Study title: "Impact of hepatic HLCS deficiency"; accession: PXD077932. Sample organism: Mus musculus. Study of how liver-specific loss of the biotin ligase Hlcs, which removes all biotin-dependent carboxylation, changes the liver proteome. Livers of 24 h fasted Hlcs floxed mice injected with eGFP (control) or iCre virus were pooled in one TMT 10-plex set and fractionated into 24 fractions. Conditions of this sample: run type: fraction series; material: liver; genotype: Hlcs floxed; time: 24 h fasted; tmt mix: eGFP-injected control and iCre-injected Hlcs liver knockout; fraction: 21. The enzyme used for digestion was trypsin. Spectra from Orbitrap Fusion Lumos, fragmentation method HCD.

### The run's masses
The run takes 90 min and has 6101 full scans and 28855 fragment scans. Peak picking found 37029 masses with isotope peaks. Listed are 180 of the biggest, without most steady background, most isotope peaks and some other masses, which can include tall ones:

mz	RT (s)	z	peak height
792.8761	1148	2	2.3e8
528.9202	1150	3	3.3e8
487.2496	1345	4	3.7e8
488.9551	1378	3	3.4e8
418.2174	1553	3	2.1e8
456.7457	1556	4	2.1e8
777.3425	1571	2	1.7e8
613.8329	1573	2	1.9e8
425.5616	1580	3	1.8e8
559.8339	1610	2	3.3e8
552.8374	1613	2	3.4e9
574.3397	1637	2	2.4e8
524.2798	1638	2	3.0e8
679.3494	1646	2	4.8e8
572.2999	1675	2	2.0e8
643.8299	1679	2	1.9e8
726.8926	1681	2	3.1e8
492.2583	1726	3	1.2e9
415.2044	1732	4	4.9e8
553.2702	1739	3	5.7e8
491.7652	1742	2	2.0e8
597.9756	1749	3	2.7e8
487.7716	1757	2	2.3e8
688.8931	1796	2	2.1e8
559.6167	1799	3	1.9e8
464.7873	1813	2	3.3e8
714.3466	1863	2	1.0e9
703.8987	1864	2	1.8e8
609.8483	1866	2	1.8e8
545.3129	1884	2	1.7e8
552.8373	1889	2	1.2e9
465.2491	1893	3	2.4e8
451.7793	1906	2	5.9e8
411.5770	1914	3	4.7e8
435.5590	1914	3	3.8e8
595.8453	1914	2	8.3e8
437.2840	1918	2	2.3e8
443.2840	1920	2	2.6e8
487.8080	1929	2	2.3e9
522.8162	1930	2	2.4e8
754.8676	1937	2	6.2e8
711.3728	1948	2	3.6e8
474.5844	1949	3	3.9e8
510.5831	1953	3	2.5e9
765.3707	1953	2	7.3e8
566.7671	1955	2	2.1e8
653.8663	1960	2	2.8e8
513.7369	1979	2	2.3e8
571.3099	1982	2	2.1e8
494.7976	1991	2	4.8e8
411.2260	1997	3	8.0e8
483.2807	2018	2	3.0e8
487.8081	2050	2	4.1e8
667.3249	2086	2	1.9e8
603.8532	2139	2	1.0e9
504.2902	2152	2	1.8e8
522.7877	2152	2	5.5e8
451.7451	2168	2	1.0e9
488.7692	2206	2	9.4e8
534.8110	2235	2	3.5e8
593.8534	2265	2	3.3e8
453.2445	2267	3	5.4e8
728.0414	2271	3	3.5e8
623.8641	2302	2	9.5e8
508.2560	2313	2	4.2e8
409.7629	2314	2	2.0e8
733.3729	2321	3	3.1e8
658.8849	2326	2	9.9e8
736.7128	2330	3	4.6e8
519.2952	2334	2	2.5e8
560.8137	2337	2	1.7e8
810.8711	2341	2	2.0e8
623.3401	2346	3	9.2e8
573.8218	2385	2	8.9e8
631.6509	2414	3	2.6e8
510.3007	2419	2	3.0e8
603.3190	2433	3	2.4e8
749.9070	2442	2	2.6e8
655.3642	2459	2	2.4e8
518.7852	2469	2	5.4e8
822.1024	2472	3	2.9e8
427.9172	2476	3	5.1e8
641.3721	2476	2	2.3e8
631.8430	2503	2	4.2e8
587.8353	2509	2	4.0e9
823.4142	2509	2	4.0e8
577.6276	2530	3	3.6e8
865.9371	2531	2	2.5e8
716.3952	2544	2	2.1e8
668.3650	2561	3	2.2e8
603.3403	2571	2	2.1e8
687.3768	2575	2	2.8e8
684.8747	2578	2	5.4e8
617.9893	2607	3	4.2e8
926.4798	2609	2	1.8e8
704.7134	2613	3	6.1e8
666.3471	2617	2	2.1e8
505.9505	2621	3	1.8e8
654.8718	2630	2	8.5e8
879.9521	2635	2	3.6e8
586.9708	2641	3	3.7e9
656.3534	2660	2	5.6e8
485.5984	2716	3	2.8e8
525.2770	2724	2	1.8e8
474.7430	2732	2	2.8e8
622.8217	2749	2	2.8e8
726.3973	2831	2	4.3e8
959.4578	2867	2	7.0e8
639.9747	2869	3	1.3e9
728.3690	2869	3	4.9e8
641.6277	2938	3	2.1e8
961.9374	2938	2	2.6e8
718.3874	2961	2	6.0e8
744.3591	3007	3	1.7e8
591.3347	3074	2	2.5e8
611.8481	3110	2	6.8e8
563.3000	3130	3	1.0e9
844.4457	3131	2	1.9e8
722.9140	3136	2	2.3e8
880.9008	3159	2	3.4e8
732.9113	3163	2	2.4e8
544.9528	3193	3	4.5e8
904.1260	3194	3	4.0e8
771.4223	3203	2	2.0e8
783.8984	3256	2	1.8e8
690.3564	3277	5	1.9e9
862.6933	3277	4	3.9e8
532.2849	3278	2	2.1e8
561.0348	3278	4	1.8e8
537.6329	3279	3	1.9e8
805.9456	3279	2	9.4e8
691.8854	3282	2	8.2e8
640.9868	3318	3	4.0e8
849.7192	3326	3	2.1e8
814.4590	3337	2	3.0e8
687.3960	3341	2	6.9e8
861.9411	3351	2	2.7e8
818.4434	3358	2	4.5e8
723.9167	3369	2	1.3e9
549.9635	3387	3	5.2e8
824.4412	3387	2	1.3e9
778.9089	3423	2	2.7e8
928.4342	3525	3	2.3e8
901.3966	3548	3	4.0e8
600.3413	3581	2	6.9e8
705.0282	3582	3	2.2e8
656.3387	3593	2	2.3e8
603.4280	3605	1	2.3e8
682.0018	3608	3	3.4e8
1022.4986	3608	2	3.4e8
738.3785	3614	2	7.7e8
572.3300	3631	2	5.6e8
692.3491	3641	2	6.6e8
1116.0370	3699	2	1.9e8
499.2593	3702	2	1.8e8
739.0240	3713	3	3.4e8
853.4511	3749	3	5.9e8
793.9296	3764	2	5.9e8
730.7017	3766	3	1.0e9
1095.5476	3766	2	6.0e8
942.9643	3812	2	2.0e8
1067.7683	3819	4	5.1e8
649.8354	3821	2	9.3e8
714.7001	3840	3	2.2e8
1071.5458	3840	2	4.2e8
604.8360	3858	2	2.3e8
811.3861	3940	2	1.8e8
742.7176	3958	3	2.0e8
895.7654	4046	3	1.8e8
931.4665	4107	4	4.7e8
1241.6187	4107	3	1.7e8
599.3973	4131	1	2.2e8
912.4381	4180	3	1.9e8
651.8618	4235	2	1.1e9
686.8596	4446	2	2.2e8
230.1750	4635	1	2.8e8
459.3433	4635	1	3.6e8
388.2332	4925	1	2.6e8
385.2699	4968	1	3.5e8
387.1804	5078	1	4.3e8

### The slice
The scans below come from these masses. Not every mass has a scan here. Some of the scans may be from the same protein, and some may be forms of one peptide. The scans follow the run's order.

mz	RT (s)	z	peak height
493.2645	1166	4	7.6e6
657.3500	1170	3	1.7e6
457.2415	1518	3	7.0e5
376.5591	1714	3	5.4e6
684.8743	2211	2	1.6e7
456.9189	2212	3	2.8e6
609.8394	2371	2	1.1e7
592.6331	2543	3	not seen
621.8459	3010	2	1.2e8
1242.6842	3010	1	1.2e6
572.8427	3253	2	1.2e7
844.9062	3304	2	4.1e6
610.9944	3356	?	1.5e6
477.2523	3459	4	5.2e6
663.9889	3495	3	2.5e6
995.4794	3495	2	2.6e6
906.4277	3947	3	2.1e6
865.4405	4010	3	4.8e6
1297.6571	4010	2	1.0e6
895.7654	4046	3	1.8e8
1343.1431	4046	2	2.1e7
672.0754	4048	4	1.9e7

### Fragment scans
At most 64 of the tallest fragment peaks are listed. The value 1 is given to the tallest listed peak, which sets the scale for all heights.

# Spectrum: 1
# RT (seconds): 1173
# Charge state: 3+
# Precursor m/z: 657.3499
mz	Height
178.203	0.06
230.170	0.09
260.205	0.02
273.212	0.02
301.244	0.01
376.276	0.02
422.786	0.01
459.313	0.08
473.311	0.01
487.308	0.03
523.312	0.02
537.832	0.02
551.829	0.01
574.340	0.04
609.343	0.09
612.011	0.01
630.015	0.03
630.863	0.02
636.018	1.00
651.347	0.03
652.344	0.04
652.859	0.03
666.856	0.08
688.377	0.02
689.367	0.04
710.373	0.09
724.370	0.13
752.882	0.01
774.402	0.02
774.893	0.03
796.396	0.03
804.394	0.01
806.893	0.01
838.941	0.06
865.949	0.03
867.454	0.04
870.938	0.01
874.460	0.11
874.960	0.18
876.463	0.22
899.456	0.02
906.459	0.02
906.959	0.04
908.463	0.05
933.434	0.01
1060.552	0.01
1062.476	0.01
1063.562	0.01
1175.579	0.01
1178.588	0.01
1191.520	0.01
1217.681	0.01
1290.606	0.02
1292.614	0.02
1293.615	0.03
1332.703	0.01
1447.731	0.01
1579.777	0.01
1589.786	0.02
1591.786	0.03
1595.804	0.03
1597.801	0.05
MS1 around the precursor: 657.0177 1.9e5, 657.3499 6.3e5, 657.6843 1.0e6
Putative peptide: K[+229.1629]K[+229.1629]EEEDDDM[+15.9949]K[+229.1629]
Probability: 0.60
Alternatives: [+229.1629]-KK[+229.1629]EEEDDDM[+15.9949]K[+229.1629] (0.30)
Source protein: Charged multivesicular body protein 4b (Chmp4b, Q9D8B3)
Matched peaks under the best match:
- tag ion, 230.170
- y1, 376.276
- b3^2, 422.786
- y2-CH4SO, 459.313
- b4^2, 487.308
- y2, 523.312
- b5^2, 551.829
- y3-CH4SO, 574.340
- b6^2, 609.343
- parent-CH4SO^3, 636.018
- parent-H2O^3, 651.347
- b7^2, 666.856
- y4-CH4SO, 689.367
- b8^2, 724.370
- y9-CH4SO^2, 774.893
- y5-CH4SO, 804.394
- y9^2, 806.893
- y6-CH4SO, 933.434
- y7-CH4SO, 1062.476
- y8-CH4SO, 1191.520
- b6, 1217.681
- b7, 1332.703
- b8, 1447.731

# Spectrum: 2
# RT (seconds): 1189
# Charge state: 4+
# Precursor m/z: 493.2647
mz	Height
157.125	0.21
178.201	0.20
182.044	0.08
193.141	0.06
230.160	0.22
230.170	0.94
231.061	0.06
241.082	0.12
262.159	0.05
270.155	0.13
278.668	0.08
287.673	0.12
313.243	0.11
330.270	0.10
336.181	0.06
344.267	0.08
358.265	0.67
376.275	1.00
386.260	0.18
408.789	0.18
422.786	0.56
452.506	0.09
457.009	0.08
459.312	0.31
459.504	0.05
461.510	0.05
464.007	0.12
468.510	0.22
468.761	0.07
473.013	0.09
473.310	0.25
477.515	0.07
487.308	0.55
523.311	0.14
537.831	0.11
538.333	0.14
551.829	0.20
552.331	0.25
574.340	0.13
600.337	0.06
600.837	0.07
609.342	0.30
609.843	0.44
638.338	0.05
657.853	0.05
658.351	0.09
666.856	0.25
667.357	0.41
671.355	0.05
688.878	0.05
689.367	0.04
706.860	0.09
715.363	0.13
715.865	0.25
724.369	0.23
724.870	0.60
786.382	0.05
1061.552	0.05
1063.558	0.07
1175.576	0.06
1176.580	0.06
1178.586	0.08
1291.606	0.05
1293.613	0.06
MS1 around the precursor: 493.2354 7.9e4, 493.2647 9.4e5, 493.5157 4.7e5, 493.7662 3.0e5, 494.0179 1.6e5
Putative peptide: [+229.1629]-KK[+229.1629]EEEDDDM[+15.9949]K[+229.1629]
Probability: 0.90
Source protein: Charged multivesicular body protein 4b (Chmp4b, Q9D8B3)
Matched peaks:
- y2-CH4SO^2, 230.160
- tag ion, 230.170
- internal DD, 231.061
- y2^2, 262.159
- a1, 330.270
- b1, 358.265
- y1, 376.275
- b3^2, 422.786
- y2-CH4SO, 459.312
- b4^2, 487.308
- y2, 523.311
- b5^2, 551.829
- b5^2 M+1, 552.331
- y3-CH4SO, 574.340
- b6-H2O^2, 600.337
- b6-H2O^2 M+1, 600.837
- b6^2, 609.342
- b6^2 M+1, 609.843
- y3, 638.338
- b7-H2O^2, 657.853
- b7-H2O^2 M+1, 658.351
- b7^2, 666.856
- b7^2 M+1, 667.357
- y4-CH4SO, 689.367
- b8-H2O^2, 715.363
- b8^2, 724.369

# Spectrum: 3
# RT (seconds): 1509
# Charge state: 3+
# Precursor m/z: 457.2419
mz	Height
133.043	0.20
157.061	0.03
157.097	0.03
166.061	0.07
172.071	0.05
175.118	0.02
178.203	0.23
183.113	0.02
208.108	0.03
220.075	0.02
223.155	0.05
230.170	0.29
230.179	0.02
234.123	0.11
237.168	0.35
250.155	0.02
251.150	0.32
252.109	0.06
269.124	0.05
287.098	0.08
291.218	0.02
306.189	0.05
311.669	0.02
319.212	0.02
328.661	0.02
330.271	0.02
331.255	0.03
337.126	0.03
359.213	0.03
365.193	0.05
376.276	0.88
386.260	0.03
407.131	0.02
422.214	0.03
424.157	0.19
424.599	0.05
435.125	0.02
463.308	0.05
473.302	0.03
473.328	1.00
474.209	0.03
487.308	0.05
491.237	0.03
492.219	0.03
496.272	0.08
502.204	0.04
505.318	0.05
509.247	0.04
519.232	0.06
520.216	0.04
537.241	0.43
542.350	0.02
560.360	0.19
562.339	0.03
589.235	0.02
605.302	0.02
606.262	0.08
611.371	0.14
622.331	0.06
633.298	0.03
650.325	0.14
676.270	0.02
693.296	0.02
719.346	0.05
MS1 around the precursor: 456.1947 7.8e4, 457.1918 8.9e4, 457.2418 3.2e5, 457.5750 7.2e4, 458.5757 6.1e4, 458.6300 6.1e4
Putative peptide: LHNGDLC[+57.0215]SPK[+229.1629]
Probability: 0.99
Source protein: Microtubule-associated tumor suppressor 1 homolog (Mtus1, Q5HZI1)
Matched peaks:
- imm. C(cam), 133.043
- internal NG, 172.071
- a2, 223.155
- tag ion, 230.170
- y2^2, 237.168
- b2, 251.150
- internal HN, 252.109
- b5^2, 269.124
- internal NGD, 287.098
- b3, 365.193
- y1, 376.276
- b4, 422.214
- internal HNGD, 424.157
- y2, 473.328
- a5, 509.247
- b5-H2O, 519.232
- b5-NH3, 520.216
- b5, 537.241
- y3-H2O, 542.350
- y3, 560.360
- a6, 622.331
- b6-NH3, 633.298
- b6, 650.325

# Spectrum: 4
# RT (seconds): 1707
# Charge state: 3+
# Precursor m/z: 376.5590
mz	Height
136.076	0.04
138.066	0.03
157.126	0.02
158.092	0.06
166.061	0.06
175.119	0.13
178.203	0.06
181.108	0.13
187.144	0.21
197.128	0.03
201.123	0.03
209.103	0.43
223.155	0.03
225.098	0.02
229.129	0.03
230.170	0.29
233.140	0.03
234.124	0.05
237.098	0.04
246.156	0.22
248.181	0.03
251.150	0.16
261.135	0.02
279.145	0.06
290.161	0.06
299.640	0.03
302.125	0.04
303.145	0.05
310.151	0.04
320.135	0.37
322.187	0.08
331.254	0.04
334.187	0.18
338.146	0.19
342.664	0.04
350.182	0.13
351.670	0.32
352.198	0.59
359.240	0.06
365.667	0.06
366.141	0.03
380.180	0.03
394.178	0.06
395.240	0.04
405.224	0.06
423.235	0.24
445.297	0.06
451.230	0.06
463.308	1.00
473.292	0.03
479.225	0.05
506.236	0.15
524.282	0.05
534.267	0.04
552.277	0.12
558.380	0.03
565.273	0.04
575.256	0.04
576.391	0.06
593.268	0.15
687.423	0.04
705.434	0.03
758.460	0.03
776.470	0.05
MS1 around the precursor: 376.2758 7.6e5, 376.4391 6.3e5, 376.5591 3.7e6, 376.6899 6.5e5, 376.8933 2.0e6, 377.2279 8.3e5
Putative peptide: TIHAELSK[+229.1629]
Probability: 0.98
Source protein: Peptidyl-prolyl cis-trans isomerase FKBP8 (Fkbp8, O35465)
Matched peaks:
- internal HA-CO, 181.108
- a2, 187.144
- b2-H2O, 197.128
- internal LS, 201.123
- internal HA, 209.103
- y2-H2O^2, 223.155
- tag ion, 230.170
- internal IH, 251.150
- internal HAE-H2O, 320.135
- internal IHA, 322.187
- b3-H2O, 334.187
- internal HAE, 338.146
- b3, 352.198
- a4, 395.240
- b4-H2O, 405.224
- b4, 423.235
- y2-H2O, 445.297
- internal IHAE, 451.230
- y2, 463.308
- a5, 524.282
- b5-H2O, 534.267
- b5, 552.277
- y3-H2O, 558.380
- y3, 576.391
- y4-H2O, 687.423
- y4, 705.434
- y5-H2O, 758.460
- y5, 776.470

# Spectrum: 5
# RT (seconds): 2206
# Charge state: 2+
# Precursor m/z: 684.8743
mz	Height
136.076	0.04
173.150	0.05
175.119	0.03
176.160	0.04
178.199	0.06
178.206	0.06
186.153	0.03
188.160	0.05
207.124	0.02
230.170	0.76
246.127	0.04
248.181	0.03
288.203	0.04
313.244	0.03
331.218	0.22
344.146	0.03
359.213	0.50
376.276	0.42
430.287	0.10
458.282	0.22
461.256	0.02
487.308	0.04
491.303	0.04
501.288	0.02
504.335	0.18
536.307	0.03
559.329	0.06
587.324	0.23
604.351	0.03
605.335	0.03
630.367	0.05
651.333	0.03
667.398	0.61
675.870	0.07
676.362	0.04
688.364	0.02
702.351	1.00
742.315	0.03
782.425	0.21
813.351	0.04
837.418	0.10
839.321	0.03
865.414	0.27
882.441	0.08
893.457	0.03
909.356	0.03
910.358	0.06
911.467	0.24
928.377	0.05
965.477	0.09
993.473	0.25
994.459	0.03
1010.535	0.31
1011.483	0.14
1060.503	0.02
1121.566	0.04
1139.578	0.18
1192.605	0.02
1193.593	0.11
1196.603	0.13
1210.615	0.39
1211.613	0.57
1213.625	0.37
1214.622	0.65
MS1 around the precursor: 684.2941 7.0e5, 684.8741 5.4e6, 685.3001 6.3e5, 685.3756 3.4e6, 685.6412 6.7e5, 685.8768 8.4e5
Putative peptide: [+229.1629]-EVEDYQK[+229.1629]
Probability: 0.99
Source protein: Small ribosomal subunit protein mS35 (Mrps35, Q8BJZ4)
Matched peaks:
- imm. Y, 136.076
- tag ion, 230.170
- a1, 331.218
- internal VED, 344.146
- b1, 359.213
- y1, 376.276
- a2, 430.287
- b2, 458.282
- y2-NH3, 487.308
- y2, 504.335
- a3, 559.329
- b3, 587.324
- y3, 667.398
- parent-H2O^2, 675.870
- parent-NH3^2, 676.362
- b4, 702.351
- y4, 782.425
- a5, 837.418
- b5, 865.414
- y5-H2O, 893.457
- y5, 911.467
- a6, 965.477
- b6, 993.473
- y6, 1010.535

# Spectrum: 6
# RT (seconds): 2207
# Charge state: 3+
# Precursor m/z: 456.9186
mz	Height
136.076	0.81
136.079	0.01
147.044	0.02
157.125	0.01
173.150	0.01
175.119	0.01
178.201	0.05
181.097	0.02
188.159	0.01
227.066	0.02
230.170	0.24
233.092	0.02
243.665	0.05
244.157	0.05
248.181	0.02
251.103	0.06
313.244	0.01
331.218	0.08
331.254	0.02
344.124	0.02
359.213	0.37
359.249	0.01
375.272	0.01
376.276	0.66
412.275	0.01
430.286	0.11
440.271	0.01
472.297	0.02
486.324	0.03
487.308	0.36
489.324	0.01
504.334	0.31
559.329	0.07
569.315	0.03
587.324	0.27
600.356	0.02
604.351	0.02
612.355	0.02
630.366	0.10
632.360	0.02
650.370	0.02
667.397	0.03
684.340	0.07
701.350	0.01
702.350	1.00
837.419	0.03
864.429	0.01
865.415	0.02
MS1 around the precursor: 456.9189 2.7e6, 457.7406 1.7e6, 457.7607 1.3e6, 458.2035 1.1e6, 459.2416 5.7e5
The same neutral mass as scan 5, at another charge and at about the same time. Recurring here: scan 5's b1, b3, b4, b5, y1, y2 and y3.
Putative peptide: [+229.1629]-EVEDYQK[+229.1629]
Probability: 0.95
Source protein: Small ribosomal subunit protein mS35 (Mrps35, Q8BJZ4)
Matched peaks:
- imm. Y, 136.076
- tag ion, 230.170
- y2-NH3^2, 244.157
- a1, 331.218
- b1, 359.213
- y1-NH3, 359.249
- y1, 376.276
- a2, 430.286
- b2-H2O, 440.271
- y2-H2O, 486.324
- y2-NH3, 487.308
- y2, 504.334
- a3, 559.329
- b3-H2O, 569.315
- b3, 587.324
- y3-NH3, 650.370
- y3, 667.397
- b4-H2O, 684.340
- b4, 702.350
- a5, 837.419
- b5, 865.415

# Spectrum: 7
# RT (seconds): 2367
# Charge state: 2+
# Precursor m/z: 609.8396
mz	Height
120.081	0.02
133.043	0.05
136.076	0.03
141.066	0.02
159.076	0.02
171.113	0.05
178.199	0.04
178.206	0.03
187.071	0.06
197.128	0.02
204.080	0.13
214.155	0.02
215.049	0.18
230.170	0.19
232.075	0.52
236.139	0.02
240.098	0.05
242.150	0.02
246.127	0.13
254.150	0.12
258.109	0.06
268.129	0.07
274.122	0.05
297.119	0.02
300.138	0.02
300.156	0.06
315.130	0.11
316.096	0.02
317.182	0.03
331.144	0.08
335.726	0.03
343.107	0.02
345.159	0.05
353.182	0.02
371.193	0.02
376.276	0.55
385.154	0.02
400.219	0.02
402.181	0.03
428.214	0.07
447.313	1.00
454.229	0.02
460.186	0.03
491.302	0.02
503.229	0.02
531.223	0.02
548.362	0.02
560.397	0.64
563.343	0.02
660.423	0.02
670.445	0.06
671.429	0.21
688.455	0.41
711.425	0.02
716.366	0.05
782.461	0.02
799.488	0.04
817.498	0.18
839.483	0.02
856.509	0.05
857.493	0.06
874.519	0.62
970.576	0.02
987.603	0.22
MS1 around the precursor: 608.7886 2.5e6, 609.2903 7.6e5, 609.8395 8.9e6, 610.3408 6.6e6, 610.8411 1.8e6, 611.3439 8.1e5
Putative peptide: AC[+57.0215]LGEQLAK[+229.1629]
Probability: 0.99
Source protein: Cytochrome P450 2J5 (Cyp2j5, O54749)
Matched peaks:
- imm. C(cam), 133.043
- internal GE-CO, 159.076
- internal LG, 171.113
- internal GE, 187.071
- a2, 204.080
- internal QL-CO, 214.155
- tag ion, 230.170
- b2, 232.075
- internal EQ-H2O, 240.098
- internal QL, 242.150
- internal C[+57.0215]L-CO, 246.127
- internal EQ, 258.109
- internal C[+57.0215]L, 274.122
- internal GEQ-H2O, 297.119
- internal LGE, 300.156
- internal GEQ, 315.130
- internal C[+57.0215]LG, 331.144
- b3, 345.159
- internal EQL-H2O, 353.182
- internal EQL, 371.193
- y1, 376.276
- b4, 402.181
- internal LGEQ, 428.214
- y2, 447.313
- internal C[+57.0215]LGE, 460.186
- a5, 503.229
- b5, 531.223
- y3, 560.397
- y4-H2O, 670.445
- y4-NH3, 671.429
- y4, 688.455
- y5-H2O, 799.488
- y5, 817.498
- y6-H2O, 856.509
- y6-NH3, 857.493
- y6, 874.519
- y7-NH3, 970.576
- y7, 987.603

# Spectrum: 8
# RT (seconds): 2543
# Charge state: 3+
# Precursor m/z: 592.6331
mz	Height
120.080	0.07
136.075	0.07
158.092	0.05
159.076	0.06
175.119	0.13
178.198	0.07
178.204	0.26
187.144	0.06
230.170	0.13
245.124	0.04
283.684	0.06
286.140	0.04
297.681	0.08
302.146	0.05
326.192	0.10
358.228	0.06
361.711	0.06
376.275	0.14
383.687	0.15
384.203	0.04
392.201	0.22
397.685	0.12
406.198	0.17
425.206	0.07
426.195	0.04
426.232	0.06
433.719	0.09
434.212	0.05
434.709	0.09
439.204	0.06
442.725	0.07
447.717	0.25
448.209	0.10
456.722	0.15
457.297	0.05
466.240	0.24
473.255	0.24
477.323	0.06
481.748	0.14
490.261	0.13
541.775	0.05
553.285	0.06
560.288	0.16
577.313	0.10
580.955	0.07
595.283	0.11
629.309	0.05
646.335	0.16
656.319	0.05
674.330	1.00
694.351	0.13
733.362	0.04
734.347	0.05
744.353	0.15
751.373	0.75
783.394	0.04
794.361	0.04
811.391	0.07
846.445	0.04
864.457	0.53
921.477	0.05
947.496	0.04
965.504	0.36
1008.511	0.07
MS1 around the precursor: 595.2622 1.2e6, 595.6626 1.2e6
Putative peptide: [+229.1629]-QDSNHTIGVEFGSR
Probability: 0.99
Source protein: Ras-related protein Rab-4B (Rab4b, Q91ZR1)
Matched peaks:
- imm. F, 120.080
- y1-NH3, 158.092
- y1, 175.119
- tag ion, 230.170
- y2-NH3, 245.124
- internal GVE, 286.140
- y3-NH3, 302.146
- b1, 358.228
- b5-NH3^2, 397.685
- b5^2, 406.198
- b6-H2O^2, 447.717
- b6-NH3^2, 448.209
- b6^2, 456.722
- y4, 466.240
- b2, 473.255
- b8^2, 541.775
- b3, 560.288
- y5, 595.283
- a4, 646.335
- b4-H2O, 656.319
- b4, 674.330
- y6, 694.351
- y7-H2O, 733.362
- y7-NH3, 734.347
- y7, 751.373
- a5, 783.394
- b5-NH3, 794.361
- b5, 811.391
- y8-H2O, 846.445
- y8, 864.457
- y9-H2O, 947.496
- y9, 965.504

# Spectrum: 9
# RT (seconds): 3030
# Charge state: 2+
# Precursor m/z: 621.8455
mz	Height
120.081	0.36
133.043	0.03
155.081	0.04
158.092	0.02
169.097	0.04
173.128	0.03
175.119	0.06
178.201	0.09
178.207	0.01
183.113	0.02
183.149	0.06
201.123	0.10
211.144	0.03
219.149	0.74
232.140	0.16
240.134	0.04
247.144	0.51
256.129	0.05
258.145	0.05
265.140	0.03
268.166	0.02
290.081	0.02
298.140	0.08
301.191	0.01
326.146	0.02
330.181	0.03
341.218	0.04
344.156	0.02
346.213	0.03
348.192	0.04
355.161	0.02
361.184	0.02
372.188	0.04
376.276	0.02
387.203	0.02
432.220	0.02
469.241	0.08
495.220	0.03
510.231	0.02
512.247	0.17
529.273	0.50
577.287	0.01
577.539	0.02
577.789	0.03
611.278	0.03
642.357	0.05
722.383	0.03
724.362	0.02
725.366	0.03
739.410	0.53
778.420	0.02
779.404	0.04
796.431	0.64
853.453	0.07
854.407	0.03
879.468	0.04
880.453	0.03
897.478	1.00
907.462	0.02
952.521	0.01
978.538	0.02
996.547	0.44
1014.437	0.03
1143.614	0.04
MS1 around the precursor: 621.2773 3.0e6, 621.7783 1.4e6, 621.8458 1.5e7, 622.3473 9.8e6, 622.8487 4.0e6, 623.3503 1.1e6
Putative peptide: VFVTGPLPAEGR
Probability: 0.99
Source protein: Glyoxylate reductase/hydroxypyruvate reductase (Grhpr, Q91Z53)
Matched peaks:
- imm. F, 120.081
- internal GP, 155.081
- y1-NH3, 158.092
- internal PA, 169.097
- internal VT-CO, 173.128
- y1, 175.119
- internal VT-H2O, 183.113
- internal PL-CO, 183.149
- internal VT, 201.123
- internal PL, 211.144
- a2, 219.149
- y2, 232.140
- internal VTG-H2O, 240.134
- b2, 247.144
- internal TGP, 256.129
- internal VTG, 258.145
- internal GPL, 268.166
- internal PAE, 298.140
- internal FVT-H2O, 330.181
- y3-NH3, 344.156
- b3, 346.213
- internal FVT, 348.192
- internal PAEG, 355.161
- y3, 361.184
- y4, 432.220
- y5-NH3, 512.247
- y5, 529.273
- y6, 642.357
- y7-NH3, 722.383
- y7, 739.410
- y8-H2O, 778.420
- y8-NH3, 779.404
- y8, 796.431
- y9-H2O, 879.468
- y9-NH3, 880.453
- y9, 897.478
- y10-H2O, 978.538
- y10, 996.547
- y11, 1143.614

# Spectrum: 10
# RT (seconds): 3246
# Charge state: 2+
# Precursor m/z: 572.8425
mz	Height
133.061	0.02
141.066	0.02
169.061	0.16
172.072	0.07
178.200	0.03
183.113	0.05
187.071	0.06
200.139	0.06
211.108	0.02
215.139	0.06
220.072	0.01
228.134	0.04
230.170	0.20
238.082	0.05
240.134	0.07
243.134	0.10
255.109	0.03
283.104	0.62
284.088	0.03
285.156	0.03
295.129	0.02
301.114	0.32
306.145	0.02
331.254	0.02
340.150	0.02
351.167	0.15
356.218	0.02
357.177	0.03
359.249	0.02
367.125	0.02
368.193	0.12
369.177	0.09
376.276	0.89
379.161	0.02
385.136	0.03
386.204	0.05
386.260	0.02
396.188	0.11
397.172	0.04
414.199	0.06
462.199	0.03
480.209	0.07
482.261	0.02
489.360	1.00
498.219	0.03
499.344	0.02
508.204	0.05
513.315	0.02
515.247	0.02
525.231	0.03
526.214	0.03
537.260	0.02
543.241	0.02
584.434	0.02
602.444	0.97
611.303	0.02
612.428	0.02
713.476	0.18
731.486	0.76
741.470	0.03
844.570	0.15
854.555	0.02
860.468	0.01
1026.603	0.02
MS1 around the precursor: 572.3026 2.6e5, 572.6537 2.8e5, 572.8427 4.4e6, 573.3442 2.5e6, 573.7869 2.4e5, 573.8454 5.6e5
Putative peptide: EGNLELLK[+229.1629]
Probability: 0.99
Source protein: Small ribosomal subunit protein mS35 (Mrps35, Q8BJZ4)
Matched peaks:
- b2-H2O, 169.061
- internal GN, 172.072
- b2, 187.071
- internal NL-CO, 200.139
- internal LE-CO, 215.139
- internal NL, 228.134
- tag ion, 230.170
- internal LE, 243.134
- b3-H2O, 283.104
- b3-NH3, 284.088
- internal GNL, 285.156
- b3, 301.114
- internal LEL, 356.218
- internal NLE, 357.177
- y1-NH3, 359.249
- y1, 376.276
- a4, 386.204
- b4-H2O, 396.188
- b4-NH3, 397.172
- b4, 414.199
- y2, 489.360
- a5, 515.247
- b5-H2O, 525.231
- b5-NH3, 526.214
- b5, 543.241
- y3-H2O, 584.434
- y3, 602.444
- y4-H2O, 713.476
- y4, 731.486
- y5, 844.570

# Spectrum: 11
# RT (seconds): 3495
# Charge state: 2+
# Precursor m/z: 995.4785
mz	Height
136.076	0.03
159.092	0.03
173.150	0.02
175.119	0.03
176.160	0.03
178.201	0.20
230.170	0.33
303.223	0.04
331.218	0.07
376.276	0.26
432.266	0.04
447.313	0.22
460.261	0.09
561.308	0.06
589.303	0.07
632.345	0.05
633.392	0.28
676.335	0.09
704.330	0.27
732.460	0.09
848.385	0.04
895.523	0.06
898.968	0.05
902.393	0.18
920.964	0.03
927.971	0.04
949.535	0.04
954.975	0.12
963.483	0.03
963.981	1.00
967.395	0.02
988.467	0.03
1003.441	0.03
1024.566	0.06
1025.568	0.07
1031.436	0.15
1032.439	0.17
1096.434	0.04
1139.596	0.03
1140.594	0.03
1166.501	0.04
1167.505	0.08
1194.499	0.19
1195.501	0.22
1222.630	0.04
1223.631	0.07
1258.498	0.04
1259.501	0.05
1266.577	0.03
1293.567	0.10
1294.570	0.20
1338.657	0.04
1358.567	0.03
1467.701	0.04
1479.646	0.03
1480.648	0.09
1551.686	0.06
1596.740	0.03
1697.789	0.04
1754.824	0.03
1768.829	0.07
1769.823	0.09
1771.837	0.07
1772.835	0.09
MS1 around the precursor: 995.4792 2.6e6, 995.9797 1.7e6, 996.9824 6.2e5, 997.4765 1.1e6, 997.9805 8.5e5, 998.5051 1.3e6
Putative peptide: [+229.1629]-TEEDM[+15.9949]DEYVWAK[+229.1629]
Probability: 0.99
Source protein: Small ribosomal subunit protein mS35 (Mrps35, Q8BJZ4)
Matched peaks:
- imm. Y, 136.076
- imm. W, 159.092
- tag ion, 230.170
- a1, 303.223
- b1, 331.218
- y1, 376.276
- a2, 432.266
- y2, 447.313
- b2, 460.261
- a3, 561.308
- b3, 589.303
- y3, 633.392
- a4, 676.335
- b4, 704.330
- y4, 732.460
- y5, 895.523
- b6-CH4SO, 902.393
- parent-CH4SO^2, 963.483
- y6, 1024.566
- y6 M+1, 1025.568
- b7-CH4SO, 1031.436
- b7-CH4SO M+1, 1032.439
- y7, 1139.596
- y7 M+1, 1140.594
- b8-CH4SO, 1194.499
- b8-CH4SO M+1, 1195.501
- y8-CH4SO, 1222.630
- b8, 1258.498
- b8 M+1, 1259.501
- b9-CH4SO, 1293.567
- b10-CH4SO, 1479.646

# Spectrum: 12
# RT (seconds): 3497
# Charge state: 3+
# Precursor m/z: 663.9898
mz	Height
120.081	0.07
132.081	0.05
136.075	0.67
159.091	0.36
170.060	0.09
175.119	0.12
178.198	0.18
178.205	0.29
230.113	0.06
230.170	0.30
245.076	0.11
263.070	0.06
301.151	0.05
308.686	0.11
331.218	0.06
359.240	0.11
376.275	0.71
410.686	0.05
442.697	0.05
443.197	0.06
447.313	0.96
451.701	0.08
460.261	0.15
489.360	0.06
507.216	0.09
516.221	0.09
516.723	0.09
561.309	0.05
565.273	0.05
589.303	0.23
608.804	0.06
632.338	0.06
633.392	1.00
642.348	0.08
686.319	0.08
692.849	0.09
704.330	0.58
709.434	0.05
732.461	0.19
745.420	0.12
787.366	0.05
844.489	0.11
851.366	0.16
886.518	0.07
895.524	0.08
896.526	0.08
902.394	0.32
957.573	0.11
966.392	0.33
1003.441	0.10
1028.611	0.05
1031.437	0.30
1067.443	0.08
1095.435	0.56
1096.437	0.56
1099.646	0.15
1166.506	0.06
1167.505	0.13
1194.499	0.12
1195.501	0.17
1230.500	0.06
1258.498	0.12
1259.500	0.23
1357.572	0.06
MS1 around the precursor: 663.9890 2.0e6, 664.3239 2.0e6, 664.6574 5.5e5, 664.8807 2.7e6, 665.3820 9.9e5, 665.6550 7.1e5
Same neutral mass as scan 11, in a different charge state and at about the same time. Shared peaks include that scan's b3, b4, b8, y1, y2, y3, y4 and y5.
Putative peptide: [+229.1629]-TEEDM[+15.9949]DEYVWAK[+229.1629]
Probability: 0.99
Source protein: Small ribosomal subunit protein mS35 (Mrps35, Q8BJZ4)
Matched peaks:
- imm. Y, 136.075
- imm. W, 159.091
- tag ion, 230.170
- internal ED, 245.076
- internal DM[+15.9949], 263.070
- y3-NH3^2, 308.686
- b1, 331.218
- y1, 376.275
- y2, 447.313
- b2, 460.261
- a3, 561.309
- b3, 589.303
- y3, 633.392
- b4-H2O, 686.319
- b4, 704.330
- y4, 732.461
- b5-CH4SO, 787.366
- b5, 851.366
- y5, 895.524
- y5 M+1, 896.526
- b6-CH4SO, 902.394
- b6, 966.392
- b7-CH4SO, 1031.437
- a7, 1067.443
- b7, 1095.435
- b7 M+1, 1096.437
- b8-CH4SO, 1194.499
- b8-CH4SO M+1, 1195.501
- a8, 1230.500
- b8, 1258.498
- b9, 1357.572

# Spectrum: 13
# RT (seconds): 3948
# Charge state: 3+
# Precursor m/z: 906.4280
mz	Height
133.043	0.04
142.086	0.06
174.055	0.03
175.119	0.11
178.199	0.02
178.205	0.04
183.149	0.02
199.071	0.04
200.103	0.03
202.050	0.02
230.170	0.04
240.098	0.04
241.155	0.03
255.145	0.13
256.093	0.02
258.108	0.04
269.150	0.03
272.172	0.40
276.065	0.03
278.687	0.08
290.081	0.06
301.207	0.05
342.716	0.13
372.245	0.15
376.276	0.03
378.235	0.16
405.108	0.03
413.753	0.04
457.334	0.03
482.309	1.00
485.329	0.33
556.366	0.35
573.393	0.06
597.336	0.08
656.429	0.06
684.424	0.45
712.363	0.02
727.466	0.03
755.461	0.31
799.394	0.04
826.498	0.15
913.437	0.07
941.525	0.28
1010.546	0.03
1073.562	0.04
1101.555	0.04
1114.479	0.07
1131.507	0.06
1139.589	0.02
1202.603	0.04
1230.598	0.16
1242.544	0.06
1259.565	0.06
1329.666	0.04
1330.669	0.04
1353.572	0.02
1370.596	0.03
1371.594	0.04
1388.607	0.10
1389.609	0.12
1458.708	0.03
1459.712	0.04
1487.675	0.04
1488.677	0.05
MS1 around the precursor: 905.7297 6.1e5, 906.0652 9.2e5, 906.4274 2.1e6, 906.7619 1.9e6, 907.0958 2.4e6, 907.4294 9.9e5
Putative peptide: [+229.1629]-AALAQAADC[+57.0215]EVEQW[+31.9898]NSDDPIPR
Probability: 0.90
Source protein: Glyoxylate reductase/hydroxypyruvate reductase (Grhpr, Q91Z53)
Matched peaks:
- imm. C(cam), 133.043
- y1, 175.119
- internal AQ, 200.103
- tag ion, 230.170
- internal EQ-H2O, 240.098
- y2-NH3, 255.145
- internal EQ, 258.108
- y2, 272.172
- internal DC[+57.0215], 276.065
- internal C[+57.0215]E, 290.081
- b1, 301.207
- b2, 372.245
- internal DC[+57.0215]E, 405.108
- a3, 457.334
- y4, 482.309
- b3, 485.329
- b4, 556.366
- y5, 597.336
- a5, 656.429
- b5, 684.424
- y6, 712.363
- a6, 727.466
- b6, 755.461
- y7, 799.394
- b7, 826.498
- y8, 913.437
- b8, 941.525
- a9, 1073.562
- b9, 1101.555
- y9-NH3, 1114.479
- y9, 1131.507
- a10, 1202.603
- b10, 1230.598
- y10-NH3, 1242.544
- y10, 1259.565
- b11, 1329.666
- b11 M+1, 1330.669
- y11-H2O, 1370.596
- y11-H2O M+1, 1371.594
- y11, 1388.607
- y11 M+1, 1389.609
- b12, 1458.708
- b12 M+1, 1459.712
- y12, 1487.675
- y12 M+1, 1488.677

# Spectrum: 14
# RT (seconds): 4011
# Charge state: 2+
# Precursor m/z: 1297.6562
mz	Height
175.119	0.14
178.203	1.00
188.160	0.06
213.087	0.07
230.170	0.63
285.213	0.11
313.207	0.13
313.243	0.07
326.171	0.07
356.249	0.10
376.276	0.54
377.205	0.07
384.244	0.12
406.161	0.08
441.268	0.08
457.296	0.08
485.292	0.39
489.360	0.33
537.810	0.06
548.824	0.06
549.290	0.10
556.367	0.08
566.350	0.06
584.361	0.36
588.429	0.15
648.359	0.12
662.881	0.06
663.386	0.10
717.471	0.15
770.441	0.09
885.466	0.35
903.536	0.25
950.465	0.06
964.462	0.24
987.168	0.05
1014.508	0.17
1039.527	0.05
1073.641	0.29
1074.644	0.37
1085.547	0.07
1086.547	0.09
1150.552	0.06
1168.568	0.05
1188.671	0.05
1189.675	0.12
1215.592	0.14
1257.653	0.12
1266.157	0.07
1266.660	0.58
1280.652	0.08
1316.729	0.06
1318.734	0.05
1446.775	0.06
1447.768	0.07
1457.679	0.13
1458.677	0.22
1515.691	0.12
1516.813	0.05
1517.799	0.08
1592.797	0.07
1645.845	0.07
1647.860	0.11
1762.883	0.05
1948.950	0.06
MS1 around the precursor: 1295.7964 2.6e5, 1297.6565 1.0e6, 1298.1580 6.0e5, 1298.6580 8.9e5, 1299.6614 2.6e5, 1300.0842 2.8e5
Putative peptide: [+229.1629]-M[+15.9949]ATVWDEAEQDGIGEEVLK[+229.1629]
Probability: 0.99
Source protein: 26S proteasome regulatory subunit 6A (Psmc3, O88685)
Matched peaks:
- tag ion, 230.170
- y1, 376.276
- b1, 377.205
- b2-CH4SO, 384.244
- b3-CH4SO, 485.292
- y2, 489.360
- b3, 549.290
- b4-CH4SO, 584.361
- y3, 588.429
- b4, 648.359
- y4, 717.471
- b5-CH4SO, 770.441
- b6-CH4SO, 885.466
- y6, 903.536
- y16-H2O^2, 1014.508
- y8, 1073.641
- y8 M+1, 1074.644
- b8-CH4SO, 1085.547
- b8-CH4SO M+1, 1086.547
- y9, 1188.671
- y10, 1316.729
- b11-CH4SO, 1457.679
- b11-CH4SO M+1, 1458.677
- y12, 1516.813
- y13, 1645.845

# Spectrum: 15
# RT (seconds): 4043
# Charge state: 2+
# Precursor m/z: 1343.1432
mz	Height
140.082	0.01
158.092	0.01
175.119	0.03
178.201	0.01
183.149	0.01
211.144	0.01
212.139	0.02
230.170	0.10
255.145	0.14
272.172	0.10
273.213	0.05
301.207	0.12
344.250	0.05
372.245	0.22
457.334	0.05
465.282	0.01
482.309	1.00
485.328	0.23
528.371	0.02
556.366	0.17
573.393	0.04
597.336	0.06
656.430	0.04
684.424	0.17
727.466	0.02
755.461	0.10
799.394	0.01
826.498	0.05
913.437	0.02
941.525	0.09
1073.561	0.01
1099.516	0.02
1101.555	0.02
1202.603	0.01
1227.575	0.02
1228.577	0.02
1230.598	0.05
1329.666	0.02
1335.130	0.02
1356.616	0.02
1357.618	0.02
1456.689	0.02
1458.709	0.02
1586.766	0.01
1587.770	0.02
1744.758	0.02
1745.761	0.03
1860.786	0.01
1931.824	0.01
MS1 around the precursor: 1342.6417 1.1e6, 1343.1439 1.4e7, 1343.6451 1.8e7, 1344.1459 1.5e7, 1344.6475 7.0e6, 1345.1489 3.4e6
Against scan 13, the neutral mass is about 31.99 Da lighter. Recurring here: that scan's b11, b12, y1, y2, y4, y5, y7 and y8. Moved by the same mass: that scan's y9 to 1099.516, y10 to 1227.575, y11 to 1356.616.
Putative peptide: [+229.1629]-AALAQAADC[+57.0215]EVEQWNSDDPIPR
Probability: 0.99
Source protein: Glyoxylate reductase/hydroxypyruvate reductase (Grhpr, Q91Z53)
Matched peaks:
- y1-NH3, 158.092
- y1, 175.119
- internal PI-CO, 183.149
- internal PI, 211.144
- tag ion, 230.170
- y2-NH3, 255.145
- y2, 272.172
- a1, 273.213
- b1, 301.207
- a2, 344.250
- b2, 372.245
- a3, 457.334
- y4-NH3, 465.282
- y4, 482.309
- b3, 485.328
- a4, 528.371
- b4, 556.366
- y5, 597.336
- a5, 656.430
- b5, 684.424
- a6, 727.466
- b6, 755.461
- y7, 799.394
- b7, 826.498
- y8, 913.437
- b8, 941.525
- a9, 1073.561
- y9, 1099.516
- b9, 1101.555
- a10, 1202.603
- y10, 1227.575
- y10 M+1, 1228.577
- b10, 1230.598
- b11, 1329.666
- y11, 1356.616
- y11 M+1, 1357.618
- b12, 1458.709
- b13, 1586.766
- b13 M+1, 1587.770
- y14, 1744.758

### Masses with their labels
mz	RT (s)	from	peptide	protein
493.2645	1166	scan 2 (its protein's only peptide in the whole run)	[+229.1629]-KK[+229.1629]EEEDDDM[+15.9949]K[+229.1629]	Chmp4b (rests on one peptide)
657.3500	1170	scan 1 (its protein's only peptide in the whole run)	K[+229.1629]K[+229.1629]EEEDDDM[+15.9949]K[+229.1629] (site uncertain)	Chmp4b (rests on one peptide)
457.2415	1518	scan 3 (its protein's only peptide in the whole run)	LHNGDLC[+57.0215]SPK[+229.1629]	Mtus1 (rests on one peptide)
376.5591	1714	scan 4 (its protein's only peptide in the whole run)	TIHAELSK[+229.1629]	Fkbp8 (rests on one peptide)
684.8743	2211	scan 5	[+229.1629]-EVEDYQK[+229.1629]	Mrps35
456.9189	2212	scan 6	[+229.1629]-EVEDYQK[+229.1629]	Mrps35
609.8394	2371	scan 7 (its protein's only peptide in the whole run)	AC[+57.0215]LGEQLAK[+229.1629]	Cyp2j5 (rests on one peptide)
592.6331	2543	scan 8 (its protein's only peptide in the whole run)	[+229.1629]-QDSNHTIGVEFGSR	Rab4b (rests on one peptide)
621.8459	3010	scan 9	VFVTGPLPAEGR	Grhpr
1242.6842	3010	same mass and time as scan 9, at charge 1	VFVTGPLPAEGR	Grhpr
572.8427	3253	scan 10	EGNLELLK[+229.1629]	Mrps35
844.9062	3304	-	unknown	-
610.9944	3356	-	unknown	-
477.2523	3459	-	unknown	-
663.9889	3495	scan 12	[+229.1629]-TEEDM[+15.9949]DEYVWAK[+229.1629]	Mrps35
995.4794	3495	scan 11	[+229.1629]-TEEDM[+15.9949]DEYVWAK[+229.1629]	Mrps35
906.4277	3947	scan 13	[+229.1629]-AALAQAADC[+57.0215]EVEQW[+31.9898]NSDDPIPR	Grhpr
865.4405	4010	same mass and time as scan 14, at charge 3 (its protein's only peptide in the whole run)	[+229.1629]-M[+15.9949]ATVWDEAEQDGIGEEVLK[+229.1629]	Psmc3 (rests on one peptide)
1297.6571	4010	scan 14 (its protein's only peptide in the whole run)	[+229.1629]-M[+15.9949]ATVWDEAEQDGIGEEVLK[+229.1629]	Psmc3 (rests on one peptide)
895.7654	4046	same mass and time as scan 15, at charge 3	[+229.1629]-AALAQAADC[+57.0215]EVEQWNSDDPIPR	Grhpr
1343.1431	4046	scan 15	[+229.1629]-AALAQAADC[+57.0215]EVEQWNSDDPIPR	Grhpr
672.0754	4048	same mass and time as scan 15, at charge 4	[+229.1629]-AALAQAADC[+57.0215]EVEQWNSDDPIPR	Grhpr

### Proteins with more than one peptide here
- Scans 5, 6, 10, 11 and 12: 3 peptides of Small ribosomal subunit protein mS35 (Mrps35, Q8BJZ4). These scans cover residues 97-104, 241-252 and 285-291 of its 320 residues.
- Scans 9, 13 and 15: 2 peptides of Glyoxylate reductase/hydroxypyruvate reductase (Grhpr, Q91Z53). These scans cover residues 9-42 of its 328 residues.